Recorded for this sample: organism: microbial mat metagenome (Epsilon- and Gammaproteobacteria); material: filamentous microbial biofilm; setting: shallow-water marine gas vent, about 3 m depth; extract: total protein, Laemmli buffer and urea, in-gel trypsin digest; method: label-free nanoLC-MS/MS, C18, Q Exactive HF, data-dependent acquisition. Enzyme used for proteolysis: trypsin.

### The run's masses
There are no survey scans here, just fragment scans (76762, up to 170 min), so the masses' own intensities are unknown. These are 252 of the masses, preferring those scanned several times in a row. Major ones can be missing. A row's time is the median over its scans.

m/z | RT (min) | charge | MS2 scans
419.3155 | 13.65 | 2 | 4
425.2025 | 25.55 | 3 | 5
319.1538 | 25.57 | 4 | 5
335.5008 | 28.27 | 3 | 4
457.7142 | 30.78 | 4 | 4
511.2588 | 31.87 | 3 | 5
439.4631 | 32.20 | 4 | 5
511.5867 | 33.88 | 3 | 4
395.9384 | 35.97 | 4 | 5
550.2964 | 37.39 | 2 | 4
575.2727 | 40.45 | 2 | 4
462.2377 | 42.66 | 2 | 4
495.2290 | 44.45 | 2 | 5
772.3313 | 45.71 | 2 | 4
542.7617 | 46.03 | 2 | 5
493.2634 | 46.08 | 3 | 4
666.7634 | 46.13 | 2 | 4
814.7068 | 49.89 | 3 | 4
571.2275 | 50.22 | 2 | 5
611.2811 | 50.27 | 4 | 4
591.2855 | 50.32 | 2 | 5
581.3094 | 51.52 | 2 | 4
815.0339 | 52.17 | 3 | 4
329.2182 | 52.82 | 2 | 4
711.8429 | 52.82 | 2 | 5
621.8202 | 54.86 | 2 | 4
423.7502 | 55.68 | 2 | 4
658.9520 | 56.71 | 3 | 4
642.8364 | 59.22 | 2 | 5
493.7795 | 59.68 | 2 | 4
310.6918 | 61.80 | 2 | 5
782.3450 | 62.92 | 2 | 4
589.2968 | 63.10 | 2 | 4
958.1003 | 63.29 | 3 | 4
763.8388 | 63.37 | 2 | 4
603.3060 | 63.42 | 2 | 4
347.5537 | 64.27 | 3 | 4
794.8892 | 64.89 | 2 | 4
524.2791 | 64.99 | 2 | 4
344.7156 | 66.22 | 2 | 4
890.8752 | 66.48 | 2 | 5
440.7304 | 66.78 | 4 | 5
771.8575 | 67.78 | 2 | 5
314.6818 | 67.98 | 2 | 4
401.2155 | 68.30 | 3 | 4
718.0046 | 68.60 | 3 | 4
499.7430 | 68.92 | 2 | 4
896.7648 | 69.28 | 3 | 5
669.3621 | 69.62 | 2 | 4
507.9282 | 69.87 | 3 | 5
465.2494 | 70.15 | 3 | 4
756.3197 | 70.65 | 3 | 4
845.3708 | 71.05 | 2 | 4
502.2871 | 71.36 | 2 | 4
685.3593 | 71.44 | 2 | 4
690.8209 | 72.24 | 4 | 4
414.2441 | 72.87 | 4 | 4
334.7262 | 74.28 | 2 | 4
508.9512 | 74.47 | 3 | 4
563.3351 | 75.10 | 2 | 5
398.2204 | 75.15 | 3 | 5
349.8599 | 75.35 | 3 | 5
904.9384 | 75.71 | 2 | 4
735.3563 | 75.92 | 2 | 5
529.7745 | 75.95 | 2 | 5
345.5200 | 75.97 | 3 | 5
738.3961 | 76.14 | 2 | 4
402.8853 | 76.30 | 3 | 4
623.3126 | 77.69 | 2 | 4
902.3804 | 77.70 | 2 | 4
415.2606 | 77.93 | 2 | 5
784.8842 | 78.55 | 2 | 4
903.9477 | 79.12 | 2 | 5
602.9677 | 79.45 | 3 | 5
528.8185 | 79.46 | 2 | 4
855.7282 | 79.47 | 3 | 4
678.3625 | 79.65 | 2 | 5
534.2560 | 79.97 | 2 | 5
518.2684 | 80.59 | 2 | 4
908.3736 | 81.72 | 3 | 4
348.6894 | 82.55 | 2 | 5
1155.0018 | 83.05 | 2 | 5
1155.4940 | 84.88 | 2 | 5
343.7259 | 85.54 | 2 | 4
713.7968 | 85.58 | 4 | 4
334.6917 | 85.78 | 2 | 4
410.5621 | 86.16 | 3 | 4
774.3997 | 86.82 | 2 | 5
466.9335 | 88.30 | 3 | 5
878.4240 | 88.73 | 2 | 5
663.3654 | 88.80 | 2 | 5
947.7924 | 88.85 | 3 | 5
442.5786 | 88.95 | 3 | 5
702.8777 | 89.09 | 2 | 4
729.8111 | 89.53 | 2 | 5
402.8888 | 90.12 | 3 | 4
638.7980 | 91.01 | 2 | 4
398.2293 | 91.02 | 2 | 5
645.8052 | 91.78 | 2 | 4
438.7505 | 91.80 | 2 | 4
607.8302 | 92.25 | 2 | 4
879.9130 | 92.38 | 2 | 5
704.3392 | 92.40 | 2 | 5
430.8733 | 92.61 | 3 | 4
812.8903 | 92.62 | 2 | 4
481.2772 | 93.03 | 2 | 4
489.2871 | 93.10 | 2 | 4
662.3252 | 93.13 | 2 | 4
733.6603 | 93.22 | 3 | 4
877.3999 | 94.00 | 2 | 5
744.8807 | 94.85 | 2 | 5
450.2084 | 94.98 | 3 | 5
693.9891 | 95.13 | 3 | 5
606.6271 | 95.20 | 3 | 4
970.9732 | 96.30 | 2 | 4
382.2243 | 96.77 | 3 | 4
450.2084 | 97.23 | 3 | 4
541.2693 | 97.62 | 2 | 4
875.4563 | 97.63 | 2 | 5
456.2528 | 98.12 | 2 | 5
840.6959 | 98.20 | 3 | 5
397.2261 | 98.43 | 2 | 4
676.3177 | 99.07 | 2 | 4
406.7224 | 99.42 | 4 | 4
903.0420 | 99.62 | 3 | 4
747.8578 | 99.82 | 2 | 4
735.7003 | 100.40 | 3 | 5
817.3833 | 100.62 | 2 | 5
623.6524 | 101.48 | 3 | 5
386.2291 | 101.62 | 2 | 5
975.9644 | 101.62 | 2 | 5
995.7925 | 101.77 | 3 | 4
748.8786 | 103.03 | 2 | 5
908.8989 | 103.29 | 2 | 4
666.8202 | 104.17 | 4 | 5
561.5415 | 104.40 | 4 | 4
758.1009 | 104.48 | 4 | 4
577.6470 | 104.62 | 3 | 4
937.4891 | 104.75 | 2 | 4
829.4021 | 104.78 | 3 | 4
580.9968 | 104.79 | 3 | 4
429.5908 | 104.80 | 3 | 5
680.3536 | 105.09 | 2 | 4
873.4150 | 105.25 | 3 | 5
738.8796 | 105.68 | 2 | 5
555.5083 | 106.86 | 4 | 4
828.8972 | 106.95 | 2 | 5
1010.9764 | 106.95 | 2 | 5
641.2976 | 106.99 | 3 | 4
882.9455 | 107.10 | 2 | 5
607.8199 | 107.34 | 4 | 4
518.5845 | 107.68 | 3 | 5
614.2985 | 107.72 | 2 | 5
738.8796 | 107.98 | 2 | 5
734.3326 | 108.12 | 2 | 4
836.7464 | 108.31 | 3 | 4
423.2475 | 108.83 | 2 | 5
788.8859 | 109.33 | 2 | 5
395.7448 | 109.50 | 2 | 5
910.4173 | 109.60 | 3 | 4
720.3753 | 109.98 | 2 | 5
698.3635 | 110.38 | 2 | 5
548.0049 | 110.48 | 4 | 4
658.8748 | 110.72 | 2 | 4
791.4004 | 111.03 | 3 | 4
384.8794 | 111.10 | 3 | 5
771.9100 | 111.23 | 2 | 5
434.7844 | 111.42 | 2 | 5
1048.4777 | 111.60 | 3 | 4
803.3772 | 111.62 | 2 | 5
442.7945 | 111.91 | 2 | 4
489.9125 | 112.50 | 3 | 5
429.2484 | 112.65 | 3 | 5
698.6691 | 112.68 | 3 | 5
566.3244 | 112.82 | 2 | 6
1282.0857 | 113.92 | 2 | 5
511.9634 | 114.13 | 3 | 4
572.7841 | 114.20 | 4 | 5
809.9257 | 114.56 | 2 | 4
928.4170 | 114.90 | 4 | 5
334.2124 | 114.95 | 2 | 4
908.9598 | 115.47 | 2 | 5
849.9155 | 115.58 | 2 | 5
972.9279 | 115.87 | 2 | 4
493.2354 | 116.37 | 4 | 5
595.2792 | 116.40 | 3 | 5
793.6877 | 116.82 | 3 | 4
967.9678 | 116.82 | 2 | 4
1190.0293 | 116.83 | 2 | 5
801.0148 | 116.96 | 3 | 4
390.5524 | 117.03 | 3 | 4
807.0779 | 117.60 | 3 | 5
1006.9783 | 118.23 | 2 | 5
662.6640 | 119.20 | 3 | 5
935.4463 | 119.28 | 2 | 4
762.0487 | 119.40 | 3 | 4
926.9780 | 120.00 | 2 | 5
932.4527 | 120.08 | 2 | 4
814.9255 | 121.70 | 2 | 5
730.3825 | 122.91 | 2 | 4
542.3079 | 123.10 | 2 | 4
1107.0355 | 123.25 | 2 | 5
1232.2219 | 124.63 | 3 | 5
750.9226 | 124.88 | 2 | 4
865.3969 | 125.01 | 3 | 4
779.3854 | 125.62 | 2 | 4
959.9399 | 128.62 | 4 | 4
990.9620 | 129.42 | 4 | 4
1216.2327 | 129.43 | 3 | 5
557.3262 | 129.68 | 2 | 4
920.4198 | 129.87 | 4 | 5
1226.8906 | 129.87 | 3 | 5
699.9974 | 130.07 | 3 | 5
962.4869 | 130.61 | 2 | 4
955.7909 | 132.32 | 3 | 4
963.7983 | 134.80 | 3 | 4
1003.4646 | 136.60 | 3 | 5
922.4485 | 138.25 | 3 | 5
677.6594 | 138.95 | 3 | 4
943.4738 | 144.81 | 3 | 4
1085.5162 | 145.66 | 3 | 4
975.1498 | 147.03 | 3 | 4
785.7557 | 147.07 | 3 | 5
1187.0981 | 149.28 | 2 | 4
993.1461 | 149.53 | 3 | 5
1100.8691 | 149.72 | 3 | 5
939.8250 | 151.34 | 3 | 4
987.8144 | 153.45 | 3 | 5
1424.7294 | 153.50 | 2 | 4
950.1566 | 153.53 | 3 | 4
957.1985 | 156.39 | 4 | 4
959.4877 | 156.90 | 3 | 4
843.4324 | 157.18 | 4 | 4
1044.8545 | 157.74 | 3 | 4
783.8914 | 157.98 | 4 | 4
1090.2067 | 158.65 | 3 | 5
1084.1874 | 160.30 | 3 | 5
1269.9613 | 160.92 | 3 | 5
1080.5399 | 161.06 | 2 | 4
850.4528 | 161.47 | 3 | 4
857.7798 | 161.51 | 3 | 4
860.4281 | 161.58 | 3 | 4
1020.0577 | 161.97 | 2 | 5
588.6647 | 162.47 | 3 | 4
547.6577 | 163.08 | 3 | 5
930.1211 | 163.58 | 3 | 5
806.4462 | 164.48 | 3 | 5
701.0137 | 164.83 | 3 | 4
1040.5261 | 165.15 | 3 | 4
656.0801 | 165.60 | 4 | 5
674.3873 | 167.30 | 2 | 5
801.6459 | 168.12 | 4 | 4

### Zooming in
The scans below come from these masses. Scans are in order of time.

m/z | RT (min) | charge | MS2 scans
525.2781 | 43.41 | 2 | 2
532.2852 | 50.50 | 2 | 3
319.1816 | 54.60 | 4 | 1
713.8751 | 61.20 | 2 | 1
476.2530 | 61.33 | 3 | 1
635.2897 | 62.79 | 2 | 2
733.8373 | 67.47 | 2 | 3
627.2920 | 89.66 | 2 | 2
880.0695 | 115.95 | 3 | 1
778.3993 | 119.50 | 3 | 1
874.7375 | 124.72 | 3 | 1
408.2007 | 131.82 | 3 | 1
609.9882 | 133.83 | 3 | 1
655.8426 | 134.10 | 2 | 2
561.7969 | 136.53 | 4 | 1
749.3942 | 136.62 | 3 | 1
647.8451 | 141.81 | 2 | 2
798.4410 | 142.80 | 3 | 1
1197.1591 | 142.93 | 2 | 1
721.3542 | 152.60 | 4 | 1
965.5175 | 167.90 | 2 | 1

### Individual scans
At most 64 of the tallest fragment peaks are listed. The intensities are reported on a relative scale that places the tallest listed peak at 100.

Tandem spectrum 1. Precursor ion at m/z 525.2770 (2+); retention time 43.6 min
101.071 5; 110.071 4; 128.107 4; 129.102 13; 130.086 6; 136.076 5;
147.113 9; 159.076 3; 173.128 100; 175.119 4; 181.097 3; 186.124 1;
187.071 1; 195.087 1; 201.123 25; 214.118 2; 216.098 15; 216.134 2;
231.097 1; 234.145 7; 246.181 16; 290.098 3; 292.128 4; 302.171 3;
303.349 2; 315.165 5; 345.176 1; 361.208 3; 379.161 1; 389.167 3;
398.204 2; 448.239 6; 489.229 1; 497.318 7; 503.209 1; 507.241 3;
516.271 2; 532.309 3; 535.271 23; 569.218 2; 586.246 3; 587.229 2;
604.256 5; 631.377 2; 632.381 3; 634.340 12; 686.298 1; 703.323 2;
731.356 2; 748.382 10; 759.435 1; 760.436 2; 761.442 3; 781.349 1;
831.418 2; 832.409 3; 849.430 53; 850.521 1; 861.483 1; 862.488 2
Putative peptide: TVTNVSSDVK (near certain)
Explained peaks: 147.113 (y1), 246.181 (y2), 361.208 (y3), 448.239 (y4), 535.271 (y5), 634.340 (y6), 748.382 (y7), 849.430 (y8), 201.123 (b2), 302.171 (b3), 129.102 (y1-H2O), 130.086 (y1-NH3), 731.356 (y7-NH3), 831.418 (y8-H2O), 832.409 (y8-NH3), 398.204 (b4-H2O), 173.128 (a2), 516.271 (parent-H2O 2+), 186.124 (int. NV-CO), 214.118 (int. NV), 216.098 (int. TN), 290.098 (int. SSD), 315.165 (int. VTN), 389.167 (int. VSSD)

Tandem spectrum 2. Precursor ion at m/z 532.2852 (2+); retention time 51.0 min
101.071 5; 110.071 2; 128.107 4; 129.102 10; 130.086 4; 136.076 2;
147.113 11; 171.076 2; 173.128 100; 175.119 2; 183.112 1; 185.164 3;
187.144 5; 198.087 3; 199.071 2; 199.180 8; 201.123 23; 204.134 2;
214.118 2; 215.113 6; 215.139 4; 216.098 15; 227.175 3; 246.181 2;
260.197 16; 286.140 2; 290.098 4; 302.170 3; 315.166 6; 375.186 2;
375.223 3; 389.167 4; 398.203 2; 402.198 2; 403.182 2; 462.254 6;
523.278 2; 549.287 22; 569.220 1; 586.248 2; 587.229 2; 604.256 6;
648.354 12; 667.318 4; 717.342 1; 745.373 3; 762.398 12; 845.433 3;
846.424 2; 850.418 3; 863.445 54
Putative peptide: no peptide assigned

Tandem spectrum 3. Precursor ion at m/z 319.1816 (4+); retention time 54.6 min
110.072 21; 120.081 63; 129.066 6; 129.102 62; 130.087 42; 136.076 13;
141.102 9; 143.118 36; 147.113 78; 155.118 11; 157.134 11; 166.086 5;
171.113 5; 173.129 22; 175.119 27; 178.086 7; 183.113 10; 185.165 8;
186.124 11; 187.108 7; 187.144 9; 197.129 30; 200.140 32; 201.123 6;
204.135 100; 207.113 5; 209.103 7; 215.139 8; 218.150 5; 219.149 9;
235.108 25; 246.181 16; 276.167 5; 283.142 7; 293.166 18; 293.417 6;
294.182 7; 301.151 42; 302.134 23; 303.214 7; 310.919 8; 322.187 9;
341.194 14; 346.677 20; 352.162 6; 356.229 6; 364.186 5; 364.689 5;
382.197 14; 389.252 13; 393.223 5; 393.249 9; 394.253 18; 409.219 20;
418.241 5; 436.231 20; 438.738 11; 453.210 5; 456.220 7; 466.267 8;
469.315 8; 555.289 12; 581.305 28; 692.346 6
Putative peptide: NIAVIAHVDHGK (near certain)
Explained peaks: 147.113 (y1), 204.135 (y2), 341.194 (y3), 456.220 (y4), 555.289 (y5), 692.346 (y6), 346.677 (y6 2+), 382.197 (y7 2+), 438.738 (y8 2+), 129.102 (y1-H2O), 130.087 (y1-NH3), 186.124 (y2-H2O), 187.108 (y2-NH3), 200.140 (a2), 322.187 (int. IAH), 352.162 (int. HVD), 110.072 (H immonium)

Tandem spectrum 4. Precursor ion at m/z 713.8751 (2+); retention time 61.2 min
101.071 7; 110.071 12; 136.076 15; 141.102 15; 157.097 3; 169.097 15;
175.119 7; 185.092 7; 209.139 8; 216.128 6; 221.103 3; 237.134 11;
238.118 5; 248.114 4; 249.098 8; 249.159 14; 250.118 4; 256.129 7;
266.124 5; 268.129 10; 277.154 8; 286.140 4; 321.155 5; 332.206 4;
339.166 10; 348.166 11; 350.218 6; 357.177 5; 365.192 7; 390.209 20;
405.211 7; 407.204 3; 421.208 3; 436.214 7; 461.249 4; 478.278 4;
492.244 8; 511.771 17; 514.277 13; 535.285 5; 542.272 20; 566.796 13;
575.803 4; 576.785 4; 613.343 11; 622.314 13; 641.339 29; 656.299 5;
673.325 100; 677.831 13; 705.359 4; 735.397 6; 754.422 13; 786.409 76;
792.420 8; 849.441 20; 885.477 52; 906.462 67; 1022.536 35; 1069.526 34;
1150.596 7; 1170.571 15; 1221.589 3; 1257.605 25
Putative peptide: no reliable match

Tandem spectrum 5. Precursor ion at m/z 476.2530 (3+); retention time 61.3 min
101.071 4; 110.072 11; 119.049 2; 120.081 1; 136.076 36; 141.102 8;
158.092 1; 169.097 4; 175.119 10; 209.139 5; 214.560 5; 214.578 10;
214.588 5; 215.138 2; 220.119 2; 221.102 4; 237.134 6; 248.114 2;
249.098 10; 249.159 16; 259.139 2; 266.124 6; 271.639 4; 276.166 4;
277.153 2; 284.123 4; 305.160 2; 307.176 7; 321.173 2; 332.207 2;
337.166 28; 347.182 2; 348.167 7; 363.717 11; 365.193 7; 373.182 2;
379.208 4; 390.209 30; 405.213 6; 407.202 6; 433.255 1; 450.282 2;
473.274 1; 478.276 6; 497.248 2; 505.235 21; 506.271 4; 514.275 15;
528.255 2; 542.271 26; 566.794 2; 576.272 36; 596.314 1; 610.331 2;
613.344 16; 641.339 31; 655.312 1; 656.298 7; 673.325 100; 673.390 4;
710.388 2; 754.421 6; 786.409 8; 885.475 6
Putative peptide: unknown

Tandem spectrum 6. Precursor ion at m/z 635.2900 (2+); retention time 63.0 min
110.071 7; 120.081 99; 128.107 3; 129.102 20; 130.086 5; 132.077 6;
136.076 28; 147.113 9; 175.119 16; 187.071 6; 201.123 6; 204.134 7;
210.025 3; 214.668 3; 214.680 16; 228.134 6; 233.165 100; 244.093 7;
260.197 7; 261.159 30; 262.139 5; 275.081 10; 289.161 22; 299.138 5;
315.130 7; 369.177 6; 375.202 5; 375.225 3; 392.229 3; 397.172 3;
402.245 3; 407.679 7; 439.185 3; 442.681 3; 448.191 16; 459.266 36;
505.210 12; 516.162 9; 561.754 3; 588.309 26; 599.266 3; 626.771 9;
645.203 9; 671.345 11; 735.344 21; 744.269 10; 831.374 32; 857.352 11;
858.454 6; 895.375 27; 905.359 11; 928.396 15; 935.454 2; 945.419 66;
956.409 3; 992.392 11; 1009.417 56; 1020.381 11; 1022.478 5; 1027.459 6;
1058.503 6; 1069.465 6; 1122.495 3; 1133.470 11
Putative peptide: FLNC[+57.0215]M[+15.9949]EGINR (near certain)
Explained peaks: 175.119 (y1), 289.161 (y2), 402.245 (y3), 459.266 (y4), 588.309 (y5), 735.344 (y6), 895.375 (y7), 448.191 (y7 2+), 1009.417 (y8), 505.210 (y8 2+), 1122.495 (y9), 561.754 (y9 2+), 261.159 (b2), 375.202 (b3), 671.345 (y6-CH4SO), 831.374 (y7-CH4SO), 439.185 (y7-H2O 2+), 945.419 (y8-CH4SO), 992.392 (y8-NH3), 1058.503 (y9-CH4SO), 233.165 (a2), 626.771 (parent-NH3 2+), 187.071 (int. EG), 228.134 (int. LN), 275.081 (int. NC[+57.0215]), 120.081 (F immonium)

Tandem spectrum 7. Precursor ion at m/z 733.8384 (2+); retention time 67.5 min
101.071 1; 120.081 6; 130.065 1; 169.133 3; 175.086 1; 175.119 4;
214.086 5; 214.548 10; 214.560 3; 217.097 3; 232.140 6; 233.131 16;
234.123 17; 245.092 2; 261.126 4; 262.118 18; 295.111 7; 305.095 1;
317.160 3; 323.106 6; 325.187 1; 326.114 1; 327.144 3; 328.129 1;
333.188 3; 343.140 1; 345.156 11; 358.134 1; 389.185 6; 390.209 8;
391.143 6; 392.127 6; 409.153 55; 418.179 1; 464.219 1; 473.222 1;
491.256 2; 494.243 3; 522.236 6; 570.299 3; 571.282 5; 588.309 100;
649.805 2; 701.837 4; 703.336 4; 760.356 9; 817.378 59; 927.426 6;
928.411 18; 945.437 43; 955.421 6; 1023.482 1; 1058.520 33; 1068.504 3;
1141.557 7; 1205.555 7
Putative peptide: NFM[+15.9949]IQGGDPTGTGR (near certain)
Explained peaks: 175.119 (y1), 232.140 (y2), 333.188 (y3), 390.209 (y4), 491.256 (y5), 588.309 (y6), 703.336 (y7), 760.356 (y8), 817.378 (y9), 945.437 (y10), 473.222 (y10 2+), 1058.520 (y11), 1205.555 (y12), 262.118 (b2), 409.153 (b3), 522.236 (b4), 570.299 (y6-H2O), 571.282 (y6-NH3), 927.426 (y10-H2O), 928.411 (y10-NH3), 464.219 (y10-H2O 2+), 1141.557 (y12-CH4SO), 245.092 (b2-NH3), 345.156 (b3-CH4SO), 391.143 (b3-H2O), 392.127 (b3-NH3), 234.123 (a2), 494.243 (a4), 701.837 (parent-CH4SO 2+), 233.131 (int. M[+15.9949]I-CO), 261.126 (int. M[+15.9949]I), 295.111 (int. FM[+15.9949]), 358.134 (int. QGGD), 389.185 (int. M[+15.9949]IQ), 101.071 (Q immonium), 120.081 (F immonium)

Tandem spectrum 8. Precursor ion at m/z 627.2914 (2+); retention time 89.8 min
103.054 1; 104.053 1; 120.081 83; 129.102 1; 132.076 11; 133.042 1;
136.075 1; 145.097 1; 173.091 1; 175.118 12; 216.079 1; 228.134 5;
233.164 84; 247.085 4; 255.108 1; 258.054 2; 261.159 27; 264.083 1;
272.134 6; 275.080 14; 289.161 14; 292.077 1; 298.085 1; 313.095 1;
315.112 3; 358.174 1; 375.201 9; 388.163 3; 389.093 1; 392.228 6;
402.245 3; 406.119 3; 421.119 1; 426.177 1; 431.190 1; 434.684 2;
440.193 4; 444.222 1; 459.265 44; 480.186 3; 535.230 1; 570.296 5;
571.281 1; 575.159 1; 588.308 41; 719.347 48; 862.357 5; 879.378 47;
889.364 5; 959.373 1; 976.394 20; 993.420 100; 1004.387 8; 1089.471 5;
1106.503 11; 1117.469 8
Relative to scan 6, the neutral mass is about 16.00 Da lighter. Shared peaks include scan 6's b2, b3, y1, y2, y3, y4 and y5. Moved by the same mass, divided by the ion's charge: scan 6's y6 to 719.347, y7 to 879.378, y7 2+ to 440.193, y8 to 993.420, y9 to 1106.503.
Putative peptide: FLNC[+57.0215]MEGINR (near certain)
Explained peaks: 175.118 (y1), 289.161 (y2), 402.245 (y3), 459.265 (y4), 588.308 (y5), 719.347 (y6), 879.378 (y7), 440.193 (y7 2+), 993.420 (y8), 1106.503 (y9), 261.159 (b2), 375.201 (b3), 535.230 (b4), 272.134 (y2-NH3), 570.296 (y5-H2O), 571.281 (y5-NH3), 862.357 (y7-NH3), 431.190 (y7-H2O 2+), 976.394 (y8-NH3), 1089.471 (y9-NH3), 358.174 (b3-NH3), 233.164 (a2), 228.134 (int. LN), 247.085 (int. NC[+57.0215]-CO), 264.083 (int. C[+57.0215]M-CO), 275.080 (int. NC[+57.0215]), 292.077 (int. C[+57.0215]M), 388.163 (int. LNC[+57.0215]), 406.119 (int. NC[+57.0215]M), 421.119 (int. C[+57.0215]ME), 104.053 (M immonium), 120.081 (F immonium), 133.042 (C(cam) immonium)

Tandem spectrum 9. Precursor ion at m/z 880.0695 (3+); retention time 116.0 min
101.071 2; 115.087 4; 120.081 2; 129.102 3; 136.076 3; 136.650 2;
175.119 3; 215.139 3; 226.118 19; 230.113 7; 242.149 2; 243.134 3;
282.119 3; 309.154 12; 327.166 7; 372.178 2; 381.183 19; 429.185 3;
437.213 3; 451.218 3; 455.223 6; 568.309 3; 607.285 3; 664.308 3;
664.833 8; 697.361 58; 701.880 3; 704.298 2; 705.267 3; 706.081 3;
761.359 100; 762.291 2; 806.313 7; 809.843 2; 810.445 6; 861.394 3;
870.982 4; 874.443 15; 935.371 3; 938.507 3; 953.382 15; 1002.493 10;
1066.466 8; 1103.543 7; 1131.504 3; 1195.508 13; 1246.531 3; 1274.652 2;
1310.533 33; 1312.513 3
Putative peptide: SGHFM[+15.9949]ETFIEDPQTQLPGTSM[+15.9949]PR (near certain)
Explained peaks: 175.119 (y1), 607.285 (y5), 664.308 (y6), 761.359 (y7), 381.183 (y7 2+), 874.443 (y8), 1002.493 (y9), 1103.543 (y10), 664.833 (y12 2+), 282.119 (b3), 429.185 (b4), 705.267 (b6), 806.313 (b7), 953.382 (b8), 1066.466 (b9), 1195.508 (b10), 1310.533 (b11), 704.298 (b12 2+), 697.361 (y7-CH4SO), 372.178 (y7-H2O 2+), 810.445 (y8-CH4SO), 938.507 (y9-CH4SO), 935.371 (b8-H2O), 1131.504 (b10-CH4SO), 1246.531 (b11-CH4SO), 809.843 (b14-H2O 2+), 215.139 (int. IE-CO), 226.118 (int. PQ), 230.113 (int. QT), 242.149 (int. QL), 243.134 (int. IE), 309.154 (int. PQT-H2O), 327.166 (int. PQT), 455.223 (int. PQTQ), 568.309 (int. PQTQL), 101.071 (Q immonium), 120.081 (F immonium)

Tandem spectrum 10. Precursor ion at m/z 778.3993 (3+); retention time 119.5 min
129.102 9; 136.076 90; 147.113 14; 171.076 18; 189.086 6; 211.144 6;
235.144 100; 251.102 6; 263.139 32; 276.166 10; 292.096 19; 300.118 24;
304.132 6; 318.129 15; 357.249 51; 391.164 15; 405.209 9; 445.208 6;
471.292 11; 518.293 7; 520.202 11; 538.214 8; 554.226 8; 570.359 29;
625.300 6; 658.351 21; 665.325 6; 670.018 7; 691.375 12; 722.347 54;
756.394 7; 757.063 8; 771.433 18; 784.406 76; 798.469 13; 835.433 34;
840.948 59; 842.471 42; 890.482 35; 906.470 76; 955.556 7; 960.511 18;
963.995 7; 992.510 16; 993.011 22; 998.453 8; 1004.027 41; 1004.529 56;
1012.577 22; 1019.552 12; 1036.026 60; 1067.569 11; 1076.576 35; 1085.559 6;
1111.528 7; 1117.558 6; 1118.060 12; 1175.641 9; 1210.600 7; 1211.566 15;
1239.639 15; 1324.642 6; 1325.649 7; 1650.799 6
Putative peptide: VYSGM[+15.9949]VIGESARPGDLDVNPLK (near certain)
Explained peaks: 147.113 (y1), 357.249 (y3), 471.292 (y4), 570.359 (y5), 798.469 (y7), 1067.569 (y10), 691.375 (y13 2+), 784.406 (y15 2+), 840.948 (y16 2+), 890.482 (y17 2+), 963.995 (y18 2+), 992.510 (y19 2+), 1036.026 (y20 2+), 1117.558 (y21 2+), 263.139 (b2), 554.226 (b5), 129.102 (y1-H2O), 960.511 (y19-CH4SO 2+), 1004.027 (y20-CH4SO 2+), 1085.559 (y21-CH4SO 2+), 625.300 (b12-NH3 2+), 235.144 (a2), 757.063 (parent-CH4SO 3+), 211.144 (int. PL), 251.102 (int. YS), 292.096 (int. SGM[+15.9949]), 304.132 (int. GM[+15.9949]V), 391.164 (int. SGM[+15.9949]V), 136.076 (Y immonium), 993.011 (y19 2+ iso1), 1004.529 (y20-CH4SO 2+ iso1), 1118.060 (y21 2+ iso1)
Likely interfering peptide: STEYGIALGM[+15.9949]IETR, 2+, precursor 778.89. Ions: 189.086 (b2), 276.166 (y2), 318.129 (b3), 405.209 (y3), 518.293 (y4), 538.214 (b5), 665.325 (y5), 722.347 (y6), 835.433 (y7), 906.470 (y8), 1019.552 (y9), 1076.576 (y10), 1239.639 (y11)

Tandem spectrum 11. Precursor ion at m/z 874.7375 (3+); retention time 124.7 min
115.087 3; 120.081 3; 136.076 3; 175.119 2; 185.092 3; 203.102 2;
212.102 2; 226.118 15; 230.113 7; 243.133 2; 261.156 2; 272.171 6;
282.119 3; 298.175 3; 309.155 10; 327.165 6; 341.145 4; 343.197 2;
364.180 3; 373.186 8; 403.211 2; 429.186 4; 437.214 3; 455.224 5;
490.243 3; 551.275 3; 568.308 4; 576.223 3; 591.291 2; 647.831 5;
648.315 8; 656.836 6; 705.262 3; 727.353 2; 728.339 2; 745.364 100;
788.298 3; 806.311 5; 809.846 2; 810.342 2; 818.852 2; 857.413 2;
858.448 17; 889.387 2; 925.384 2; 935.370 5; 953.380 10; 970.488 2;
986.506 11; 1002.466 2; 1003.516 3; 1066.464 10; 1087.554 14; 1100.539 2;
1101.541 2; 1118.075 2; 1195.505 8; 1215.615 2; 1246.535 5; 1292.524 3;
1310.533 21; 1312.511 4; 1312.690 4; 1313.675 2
Relative to scan 9, this peptide measures about 16.00 Da lighter. Shared peaks include that scan's b4, b6, b7, b8, b9, b10, b11 and y1. Moved by the same mass, divided by the ion's charge: scan 9's y5 to 591.291, y6 to 648.315, y7 to 745.364, y7 2+ to 373.186, y8 to 858.448.
Putative peptide: SGHFM[+15.9949]ETFIEDPQTQLPGTSMPR (near certain)
Explained peaks: 175.119 (y1), 272.171 (y2), 403.211 (y3), 490.243 (y4), 591.291 (y5), 648.315 (y6), 745.364 (y7), 373.186 (y7 2+), 858.448 (y8), 986.506 (y9), 1087.554 (y10), 1215.615 (y11), 656.836 (y12 2+), 282.119 (b3), 429.186 (b4), 576.223 (b5), 705.262 (b6), 806.311 (b7), 953.380 (b8), 1066.464 (b9), 1195.505 (b10), 1310.533 (b11), 818.852 (b14 2+), 727.353 (y7-H2O), 728.339 (y7-NH3), 364.180 (y7-H2O 2+), 647.831 (y12-H2O 2+), 788.298 (b7-H2O), 889.387 (b8-CH4SO), 935.370 (b8-H2O), 1002.466 (b9-CH4SO), 1246.535 (b11-CH4SO), 1292.524 (b11-H2O), 809.846 (b14-H2O 2+), 810.342 (b14-NH3 2+), 925.384 (a8), 212.102 (int. QT-H2O), 226.118 (int. PQ), 230.113 (int. QT), 243.133 (int. IE), 309.155 (int. PQT-H2O), 327.165 (int. PQT), 341.145 (int. DPQ), 343.197 (int. TQL), 455.224 (int. PQTQ), 568.308 (int. PQTQL), 120.081 (F immonium)

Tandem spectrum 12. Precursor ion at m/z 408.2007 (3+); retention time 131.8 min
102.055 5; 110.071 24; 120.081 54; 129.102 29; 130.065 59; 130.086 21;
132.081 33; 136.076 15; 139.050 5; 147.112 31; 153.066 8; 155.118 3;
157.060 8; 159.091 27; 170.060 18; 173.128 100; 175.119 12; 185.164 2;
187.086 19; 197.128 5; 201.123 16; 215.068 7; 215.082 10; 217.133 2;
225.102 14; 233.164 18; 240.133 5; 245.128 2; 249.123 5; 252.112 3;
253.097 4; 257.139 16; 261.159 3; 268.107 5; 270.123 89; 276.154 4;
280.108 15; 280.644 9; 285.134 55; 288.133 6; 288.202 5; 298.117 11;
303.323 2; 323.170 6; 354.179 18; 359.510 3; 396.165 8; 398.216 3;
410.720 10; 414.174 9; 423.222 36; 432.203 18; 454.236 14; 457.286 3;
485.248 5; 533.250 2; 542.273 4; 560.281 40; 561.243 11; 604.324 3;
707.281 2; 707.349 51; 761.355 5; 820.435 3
Putative peptide: EWSLFHFEK (toss-up); EWSIFHFEK (toss-up)
Leucine and isoleucine cannot be told apart here.
Explained peaks under the best match: 147.112 (y1), 276.154 (y2), 423.222 (y3), 560.281 (y4), 280.644 (y4 2+), 707.349 (y5), 354.179 (y5 2+), 820.435 (y6), 410.720 (y6 2+), 454.236 (y7 2+), 129.102 (y1-H2O), 130.086 (y1-NH3), 542.273 (y4-H2O), 298.117 (b2-H2O), 102.055 (a1), 288.133 (a2), 396.165 (int. HFE-H2O), 398.216 (int. LFH), 414.174 (int. HFE), 432.203 (int. FHF), 485.248 (int. SLFH), 561.243 (int. FHFE), 110.071 (H immonium), 120.081 (F immonium), 159.091 (W immonium)

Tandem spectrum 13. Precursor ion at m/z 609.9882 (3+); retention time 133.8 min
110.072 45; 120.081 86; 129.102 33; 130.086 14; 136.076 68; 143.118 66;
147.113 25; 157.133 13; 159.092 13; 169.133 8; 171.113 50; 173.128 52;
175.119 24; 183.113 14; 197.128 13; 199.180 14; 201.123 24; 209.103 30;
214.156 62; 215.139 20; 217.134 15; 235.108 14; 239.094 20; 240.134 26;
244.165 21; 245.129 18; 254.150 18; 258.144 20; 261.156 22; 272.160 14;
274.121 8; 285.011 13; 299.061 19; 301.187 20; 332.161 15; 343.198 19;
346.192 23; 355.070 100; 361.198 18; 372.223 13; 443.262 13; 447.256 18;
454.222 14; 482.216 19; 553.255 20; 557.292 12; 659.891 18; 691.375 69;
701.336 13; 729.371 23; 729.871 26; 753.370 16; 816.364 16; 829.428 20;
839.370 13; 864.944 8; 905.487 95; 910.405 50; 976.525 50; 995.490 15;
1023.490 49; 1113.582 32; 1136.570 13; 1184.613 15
Putative peptide: YQDRFEAIIPFSVNK picked at isotope +1 (near certain)
Explained peaks: 147.113 (y1), 261.156 (y2), 447.256 (y4), 691.375 (y6), 346.192 (y6 2+), 839.370 (b6), 910.405 (b7), 1023.490 (b8), 1136.570 (b9), 129.102 (y1-H2O), 130.086 (y1-NH3), 343.198 (y3-NH3), 274.121 (b2-H2O), 995.490 (a8), 332.161 (int. PFS), 120.081 (F immonium), 136.076 (Y immonium)

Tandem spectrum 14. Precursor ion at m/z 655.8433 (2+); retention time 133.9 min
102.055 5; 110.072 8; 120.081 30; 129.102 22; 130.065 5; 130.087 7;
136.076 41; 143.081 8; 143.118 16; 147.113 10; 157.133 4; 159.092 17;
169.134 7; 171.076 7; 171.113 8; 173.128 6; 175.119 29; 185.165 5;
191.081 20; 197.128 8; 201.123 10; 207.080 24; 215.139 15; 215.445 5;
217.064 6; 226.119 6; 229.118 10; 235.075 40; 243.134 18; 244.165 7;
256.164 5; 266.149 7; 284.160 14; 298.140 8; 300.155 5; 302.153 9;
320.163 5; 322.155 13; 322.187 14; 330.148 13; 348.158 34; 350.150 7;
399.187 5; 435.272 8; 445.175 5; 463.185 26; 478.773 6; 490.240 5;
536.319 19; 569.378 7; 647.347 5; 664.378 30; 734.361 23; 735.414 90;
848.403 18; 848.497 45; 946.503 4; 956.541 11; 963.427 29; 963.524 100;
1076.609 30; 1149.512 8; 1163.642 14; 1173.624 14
Putative peptide: M[+15.9949]SIDIAQTIFR (near certain)
Explained peaks: 175.119 (y1), 322.187 (y2), 435.272 (y3), 536.319 (y4), 664.378 (y5), 735.414 (y6), 848.497 (y7), 963.524 (y8), 1076.609 (y9), 1163.642 (y10), 235.075 (b2), 348.158 (b3), 463.185 (b4), 647.347 (y5-NH3), 946.503 (y8-NH3), 171.076 (b2-CH4SO), 217.064 (b2-H2O), 284.160 (b3-CH4SO), 330.148 (b3-H2O), 399.187 (b4-CH4SO), 445.175 (b4-H2O), 207.080 (a2), 320.163 (a3), 173.128 (int. SI-CO), 197.128 (int. TI-H2O), 201.123 (int. SI), 215.139 (int. TI), 229.118 (int. ID), 300.155 (int. DIA), 120.081 (F immonium)

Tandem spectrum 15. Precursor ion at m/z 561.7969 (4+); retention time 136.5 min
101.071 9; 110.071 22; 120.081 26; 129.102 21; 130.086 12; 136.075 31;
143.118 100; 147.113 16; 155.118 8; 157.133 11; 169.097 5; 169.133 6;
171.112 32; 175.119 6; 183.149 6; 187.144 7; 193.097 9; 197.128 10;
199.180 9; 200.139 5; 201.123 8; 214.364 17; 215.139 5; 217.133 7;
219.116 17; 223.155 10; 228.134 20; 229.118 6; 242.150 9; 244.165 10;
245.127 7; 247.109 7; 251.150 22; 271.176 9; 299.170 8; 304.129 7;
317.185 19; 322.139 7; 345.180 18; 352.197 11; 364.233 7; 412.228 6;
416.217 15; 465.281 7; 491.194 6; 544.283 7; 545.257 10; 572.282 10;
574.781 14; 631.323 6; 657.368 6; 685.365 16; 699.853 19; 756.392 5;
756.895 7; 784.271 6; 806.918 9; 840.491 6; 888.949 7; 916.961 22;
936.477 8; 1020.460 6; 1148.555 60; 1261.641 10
Putative peptide: GLGALGYTLHLPDEEDRFLK (near certain)
Explained peaks: 147.113 (y1), 936.477 (y7), 1148.555 (y9), 574.781 (y9 2+), 1261.641 (y10), 631.323 (y10 2+), 699.853 (y11 2+), 756.392 (y12 2+), 806.918 (y13 2+), 916.961 (y15 2+), 171.112 (b2), 228.134 (b3), 299.170 (b4), 129.102 (y1-H2O), 130.086 (y1-NH3), 143.118 (a2), 200.139 (a3), 271.176 (a4), 187.144 (int. TL-CO), 197.128 (int. TL-H2O), 215.139 (int. TL), 223.155 (int. LH-CO), 242.150 (int. LGA), 251.150 (int. LH), 304.129 (int. GYT-H2O), 322.139 (int. GYT), 352.197 (int. TLH), 364.233 (int. LHL), 465.281 (int. TLHL), 110.071 (H immonium), 120.081 (F immonium), 136.075 (Y immonium), 756.895 (y12 2+ iso1)

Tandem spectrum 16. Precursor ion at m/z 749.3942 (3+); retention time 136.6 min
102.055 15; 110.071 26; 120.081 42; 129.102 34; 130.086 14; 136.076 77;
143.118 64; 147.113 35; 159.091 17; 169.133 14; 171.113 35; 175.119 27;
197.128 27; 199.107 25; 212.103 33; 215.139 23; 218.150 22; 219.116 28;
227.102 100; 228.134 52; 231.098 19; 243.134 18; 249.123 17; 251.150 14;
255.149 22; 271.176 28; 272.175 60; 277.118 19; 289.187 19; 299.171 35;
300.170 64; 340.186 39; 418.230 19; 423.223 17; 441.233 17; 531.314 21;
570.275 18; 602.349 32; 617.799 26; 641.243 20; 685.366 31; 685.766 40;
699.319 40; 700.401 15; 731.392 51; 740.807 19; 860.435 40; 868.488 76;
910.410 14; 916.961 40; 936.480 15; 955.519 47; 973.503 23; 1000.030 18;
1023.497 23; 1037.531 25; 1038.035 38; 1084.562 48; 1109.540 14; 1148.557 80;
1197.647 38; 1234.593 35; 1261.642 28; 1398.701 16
Putative peptide: GLGALGYTLHLPDEEDRFLK picked at isotope +2 (very likely)
Explained peaks: 147.113 (y1), 936.480 (y7), 1148.557 (y9), 1261.642 (y10), 1398.701 (y11), 916.961 (y15 2+), 973.503 (y16 2+), 1037.531 (y18 2+), 171.113 (b2), 228.134 (b3), 299.171 (b4), 129.102 (y1-H2O), 130.086 (y1-NH3), 143.118 (a2), 271.176 (a4), 102.055 (E immonium), 110.071 (H immonium), 120.081 (F immonium), 136.076 (Y immonium), 1038.035 (y18 2+ iso1)

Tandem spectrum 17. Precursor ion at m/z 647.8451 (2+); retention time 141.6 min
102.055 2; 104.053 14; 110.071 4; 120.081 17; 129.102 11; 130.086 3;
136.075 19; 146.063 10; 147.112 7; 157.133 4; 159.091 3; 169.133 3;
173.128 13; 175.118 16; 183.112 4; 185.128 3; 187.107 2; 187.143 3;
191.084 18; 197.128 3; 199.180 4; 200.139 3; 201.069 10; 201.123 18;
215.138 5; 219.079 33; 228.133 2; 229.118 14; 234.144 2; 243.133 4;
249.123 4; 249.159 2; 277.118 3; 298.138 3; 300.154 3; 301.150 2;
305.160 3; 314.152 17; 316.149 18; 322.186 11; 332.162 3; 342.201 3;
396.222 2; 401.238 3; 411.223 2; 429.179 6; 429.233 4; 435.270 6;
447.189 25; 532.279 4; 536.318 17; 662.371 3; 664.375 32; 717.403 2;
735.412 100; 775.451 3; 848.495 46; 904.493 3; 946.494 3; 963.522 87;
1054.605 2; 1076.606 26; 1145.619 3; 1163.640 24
Compared with scan 14, this peptide measures about 16.00 Da lighter. Recurring here: scan 14's y3, y4, y5, y6, y7, y8, y9 and y10. Moved by the same mass: scan 14's b2 to 219.079, b3 to 332.162, b4 to 447.189.
Putative peptide: MSIDIAQTIFR (near certain)
Explained peaks: 175.118 (y1), 322.186 (y2), 435.270 (y3), 536.318 (y4), 664.375 (y5), 735.412 (y6), 848.495 (y7), 963.522 (y8), 1076.606 (y9), 1163.640 (y10), 219.079 (b2), 332.162 (b3), 447.189 (b4), 305.160 (y2-NH3), 717.403 (y6-H2O), 946.494 (y8-NH3), 1145.619 (y10-H2O), 201.069 (b2-H2O), 314.152 (b3-H2O), 429.179 (b4-H2O), 191.084 (a2), 157.133 (int. IA-CO), 173.128 (int. SI-CO), 183.112 (int. SI-H2O), 185.128 (int. IA), 187.143 (int. TI-CO), 197.128 (int. TI-H2O), 201.123 (int. SI), 215.138 (int. TI), 229.118 (int. ID), 298.138 (int. SID-H2O), 300.154 (int. DIA), 301.150 (int. AQT), 316.149 (int. SID), 342.201 (int. IDI), 429.233 (int. SIDI), 104.053 (M immonium), 120.081 (F immonium)

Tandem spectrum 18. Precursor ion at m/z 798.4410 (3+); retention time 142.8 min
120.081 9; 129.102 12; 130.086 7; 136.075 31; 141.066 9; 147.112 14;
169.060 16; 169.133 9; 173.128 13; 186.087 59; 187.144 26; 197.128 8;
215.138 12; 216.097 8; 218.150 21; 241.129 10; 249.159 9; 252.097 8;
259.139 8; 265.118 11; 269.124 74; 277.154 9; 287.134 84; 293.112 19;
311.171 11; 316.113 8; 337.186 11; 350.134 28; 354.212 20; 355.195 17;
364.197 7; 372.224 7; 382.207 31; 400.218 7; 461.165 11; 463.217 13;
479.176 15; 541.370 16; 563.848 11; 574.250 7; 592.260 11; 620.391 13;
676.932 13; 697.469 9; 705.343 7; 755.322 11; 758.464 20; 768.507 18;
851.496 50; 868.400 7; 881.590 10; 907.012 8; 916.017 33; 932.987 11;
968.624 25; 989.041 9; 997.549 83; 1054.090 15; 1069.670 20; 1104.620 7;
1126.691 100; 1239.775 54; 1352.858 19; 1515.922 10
Putative peptide: ANTIYEGEYLLGTSIARPLIAK (near certain)
Explained peaks: 147.112 (y1), 218.150 (y2), 541.370 (y5), 697.469 (y6), 768.507 (y7), 881.590 (y8), 968.624 (y9), 1069.670 (y10), 1126.691 (y11), 563.848 (y11 2+), 1239.775 (y12), 620.391 (y12 2+), 1352.858 (y13), 676.932 (y13 2+), 1515.922 (y14), 758.464 (y14 2+), 851.496 (y16 2+), 916.017 (y17 2+), 997.549 (y18 2+), 1054.090 (y19 2+), 1104.620 (y20 2+), 186.087 (b2), 287.134 (b3), 400.218 (b4), 129.102 (y1-H2O), 130.086 (y1-NH3), 907.012 (y17-H2O 2+), 989.041 (y18-NH3 2+), 169.060 (b2-NH3), 269.124 (b3-H2O), 382.207 (b4-H2O), 259.139 (a3), 372.224 (a4), 187.144 (int. TI-CO), 197.128 (int. TI-H2O), 215.138 (int. TI), 216.097 (int. NT), 249.159 (int. IY-CO), 265.118 (int. YE-CO), 277.154 (int. IY), 293.112 (int. YE), 316.113 (int. EGE), 350.134 (int. YEG), 463.217 (int. IYEG), 479.176 (int. YEGE), 136.075 (Y immonium)

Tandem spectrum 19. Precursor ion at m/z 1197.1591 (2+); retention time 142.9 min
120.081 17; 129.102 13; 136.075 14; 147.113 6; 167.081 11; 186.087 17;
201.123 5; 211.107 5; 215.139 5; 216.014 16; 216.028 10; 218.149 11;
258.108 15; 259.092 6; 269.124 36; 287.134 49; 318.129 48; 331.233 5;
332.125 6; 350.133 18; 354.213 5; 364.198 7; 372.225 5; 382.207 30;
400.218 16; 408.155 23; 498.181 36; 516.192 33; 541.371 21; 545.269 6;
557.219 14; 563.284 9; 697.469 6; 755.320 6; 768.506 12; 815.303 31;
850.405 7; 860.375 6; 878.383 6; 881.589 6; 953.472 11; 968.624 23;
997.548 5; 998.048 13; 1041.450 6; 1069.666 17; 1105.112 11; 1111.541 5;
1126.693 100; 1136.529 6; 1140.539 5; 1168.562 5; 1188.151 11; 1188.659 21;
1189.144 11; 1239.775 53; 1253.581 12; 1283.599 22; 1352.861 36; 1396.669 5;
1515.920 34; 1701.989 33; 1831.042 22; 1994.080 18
Same neutral mass as scan 18, at another charge and at about the same time. The peaks in common include that scan's y8, y9, y10, y11, y12, y13, y14 and y18 2+.
Putative peptide: ANTIYEGEYLLGTSIARPLIAK (near certain)
Explained peaks: 147.113 (y1), 218.149 (y2), 331.233 (y3), 541.371 (y5), 697.469 (y6), 768.506 (y7), 881.589 (y8), 968.624 (y9), 1069.666 (y10), 1126.693 (y11), 1239.775 (y12), 1352.861 (y13), 1515.920 (y14), 1701.989 (y16), 1831.042 (y17), 1994.080 (y18), 997.548 (y18 2+), 186.087 (b2), 287.134 (b3), 400.218 (b4), 563.284 (b5), 878.383 (b8), 1041.450 (b9), 129.102 (y1-H2O), 201.123 (y2-NH3), 269.124 (b3-H2O), 382.207 (b4-H2O), 545.269 (b5-H2O), 860.375 (b8-H2O), 1136.529 (b10-H2O), 372.225 (a4), 1188.151 (parent-H2O 2+), 215.139 (int. TI), 332.125 (int. YEG-H2O), 350.133 (int. YEG), 136.075 (Y immonium), 1188.659 (parent-H2O 2+ iso1)

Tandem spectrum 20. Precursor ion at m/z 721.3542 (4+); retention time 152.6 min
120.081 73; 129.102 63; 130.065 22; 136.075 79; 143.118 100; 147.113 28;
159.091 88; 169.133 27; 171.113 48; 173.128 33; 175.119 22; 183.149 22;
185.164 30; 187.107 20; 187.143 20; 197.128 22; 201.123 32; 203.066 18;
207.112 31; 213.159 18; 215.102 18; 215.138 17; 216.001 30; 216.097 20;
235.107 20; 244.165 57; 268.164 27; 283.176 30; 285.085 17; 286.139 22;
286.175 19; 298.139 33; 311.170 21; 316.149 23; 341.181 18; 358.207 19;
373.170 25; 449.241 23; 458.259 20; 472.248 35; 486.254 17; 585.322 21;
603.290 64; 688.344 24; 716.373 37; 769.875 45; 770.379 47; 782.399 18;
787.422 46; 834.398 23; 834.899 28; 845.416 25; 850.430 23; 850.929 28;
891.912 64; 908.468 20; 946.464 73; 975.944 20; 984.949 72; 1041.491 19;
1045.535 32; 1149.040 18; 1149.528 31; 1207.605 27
Putative peptide: GLDSLVGGTIWDEYSN[+0.9840]KVTELMNNPK picked at isotope +1 (very likely)
Explained peaks: 147.113 (y1), 244.165 (y2), 358.207 (y3), 472.248 (y4), 603.290 (y5), 716.373 (y6), 845.416 (y7), 946.464 (y8), 1045.535 (y9), 688.344 (y12 2+), 769.875 (y13 2+), 834.398 (y14 2+), 891.912 (y15 2+), 984.949 (y16 2+), 1041.491 (y17 2+), 1149.040 (y20 2+), 171.113 (b2), 286.139 (b3), 373.170 (b4), 486.254 (b5), 585.322 (b6), 129.102 (y1-H2O), 341.181 (y3-NH3), 975.944 (y16-H2O 2+), 782.399 (b9-H2O), 143.118 (a2), 458.259 (a5), 173.128 (int. SL-CO), 185.164 (int. LV-CO), 187.143 (int. TI-CO), 197.128 (int. TI-H2O), 201.123 (int. SL), 203.066 (int. DS), 213.159 (int. LV), 215.138 (int. TI), 216.097 (int. GGT), 298.139 (int. LDS-H2O), 316.149 (int. LDS), 136.075 (Y immonium), 159.091 (W immonium), 770.379 (y13 2+ iso1), 834.899 (y14 2+ iso1)

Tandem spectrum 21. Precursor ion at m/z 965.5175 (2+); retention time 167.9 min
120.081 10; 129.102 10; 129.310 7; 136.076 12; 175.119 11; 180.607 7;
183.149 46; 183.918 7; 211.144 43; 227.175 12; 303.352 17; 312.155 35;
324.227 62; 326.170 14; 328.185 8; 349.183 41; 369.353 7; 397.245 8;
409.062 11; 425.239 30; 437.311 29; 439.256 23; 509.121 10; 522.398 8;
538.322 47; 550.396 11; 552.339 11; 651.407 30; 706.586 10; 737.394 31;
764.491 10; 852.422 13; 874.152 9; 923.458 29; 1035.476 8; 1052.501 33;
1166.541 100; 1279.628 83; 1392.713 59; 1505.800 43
Putative peptide: VDPILLLNEADQFLSSR (near certain)
Explained peaks: 175.119 (y1), 349.183 (y3), 737.394 (y6), 852.422 (y7), 923.458 (y8), 1052.501 (y9), 1166.541 (y10), 1279.628 (y11), 1392.713 (y12), 1505.800 (y13), 312.155 (b3), 425.239 (b4), 538.322 (b5), 651.407 (b6), 764.491 (b7), 1035.476 (y9-NH3), 397.245 (a4), 183.149 (int. PI-CO), 211.144 (int. PI), 227.175 (int. IL), 324.227 (int. PIL), 326.170 (int. DPI), 437.311 (int. PILL), 439.256 (int. DPIL), 550.396 (int. PILLL), 120.081 (F immonium)

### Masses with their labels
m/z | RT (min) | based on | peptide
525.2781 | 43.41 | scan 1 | TVTNVSSDVK
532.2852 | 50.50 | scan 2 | no label
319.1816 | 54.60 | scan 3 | NIAVIAHVDHGK
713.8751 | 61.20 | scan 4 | no label
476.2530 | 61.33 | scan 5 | no label
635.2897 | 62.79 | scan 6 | FLNC[+57.0215]M[+15.9949]EGINR
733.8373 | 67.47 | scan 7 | NFM[+15.9949]IQGGDPTGTGR
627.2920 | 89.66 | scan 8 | FLNC[+57.0215]MEGINR
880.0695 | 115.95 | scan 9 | SGHFM[+15.9949]ETFIEDPQTQLPGTSM[+15.9949]PR
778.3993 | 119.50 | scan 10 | VYSGM[+15.9949]VIGESARPGDLDVNPLK
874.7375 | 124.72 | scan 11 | SGHFM[+15.9949]ETFIEDPQTQLPGTSMPR
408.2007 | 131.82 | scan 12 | EWSLFHFEK (I or L uncertain)
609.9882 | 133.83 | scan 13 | YQDRFEAIIPFSVNK picked at isotope +1
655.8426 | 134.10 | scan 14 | M[+15.9949]SIDIAQTIFR
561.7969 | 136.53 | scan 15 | GLGALGYTLHLPDEEDRFLK
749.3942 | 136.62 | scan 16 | GLGALGYTLHLPDEEDRFLK picked at isotope +2
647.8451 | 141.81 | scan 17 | MSIDIAQTIFR
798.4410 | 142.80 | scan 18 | ANTIYEGEYLLGTSIARPLIAK
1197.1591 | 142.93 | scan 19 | ANTIYEGEYLLGTSIARPLIAK
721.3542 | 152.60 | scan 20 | GLDSLVGGTIWDEYSN[+0.9840]KVTELMNNPK picked at isotope +1
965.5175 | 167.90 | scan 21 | VDPILLLNEADQFLSSR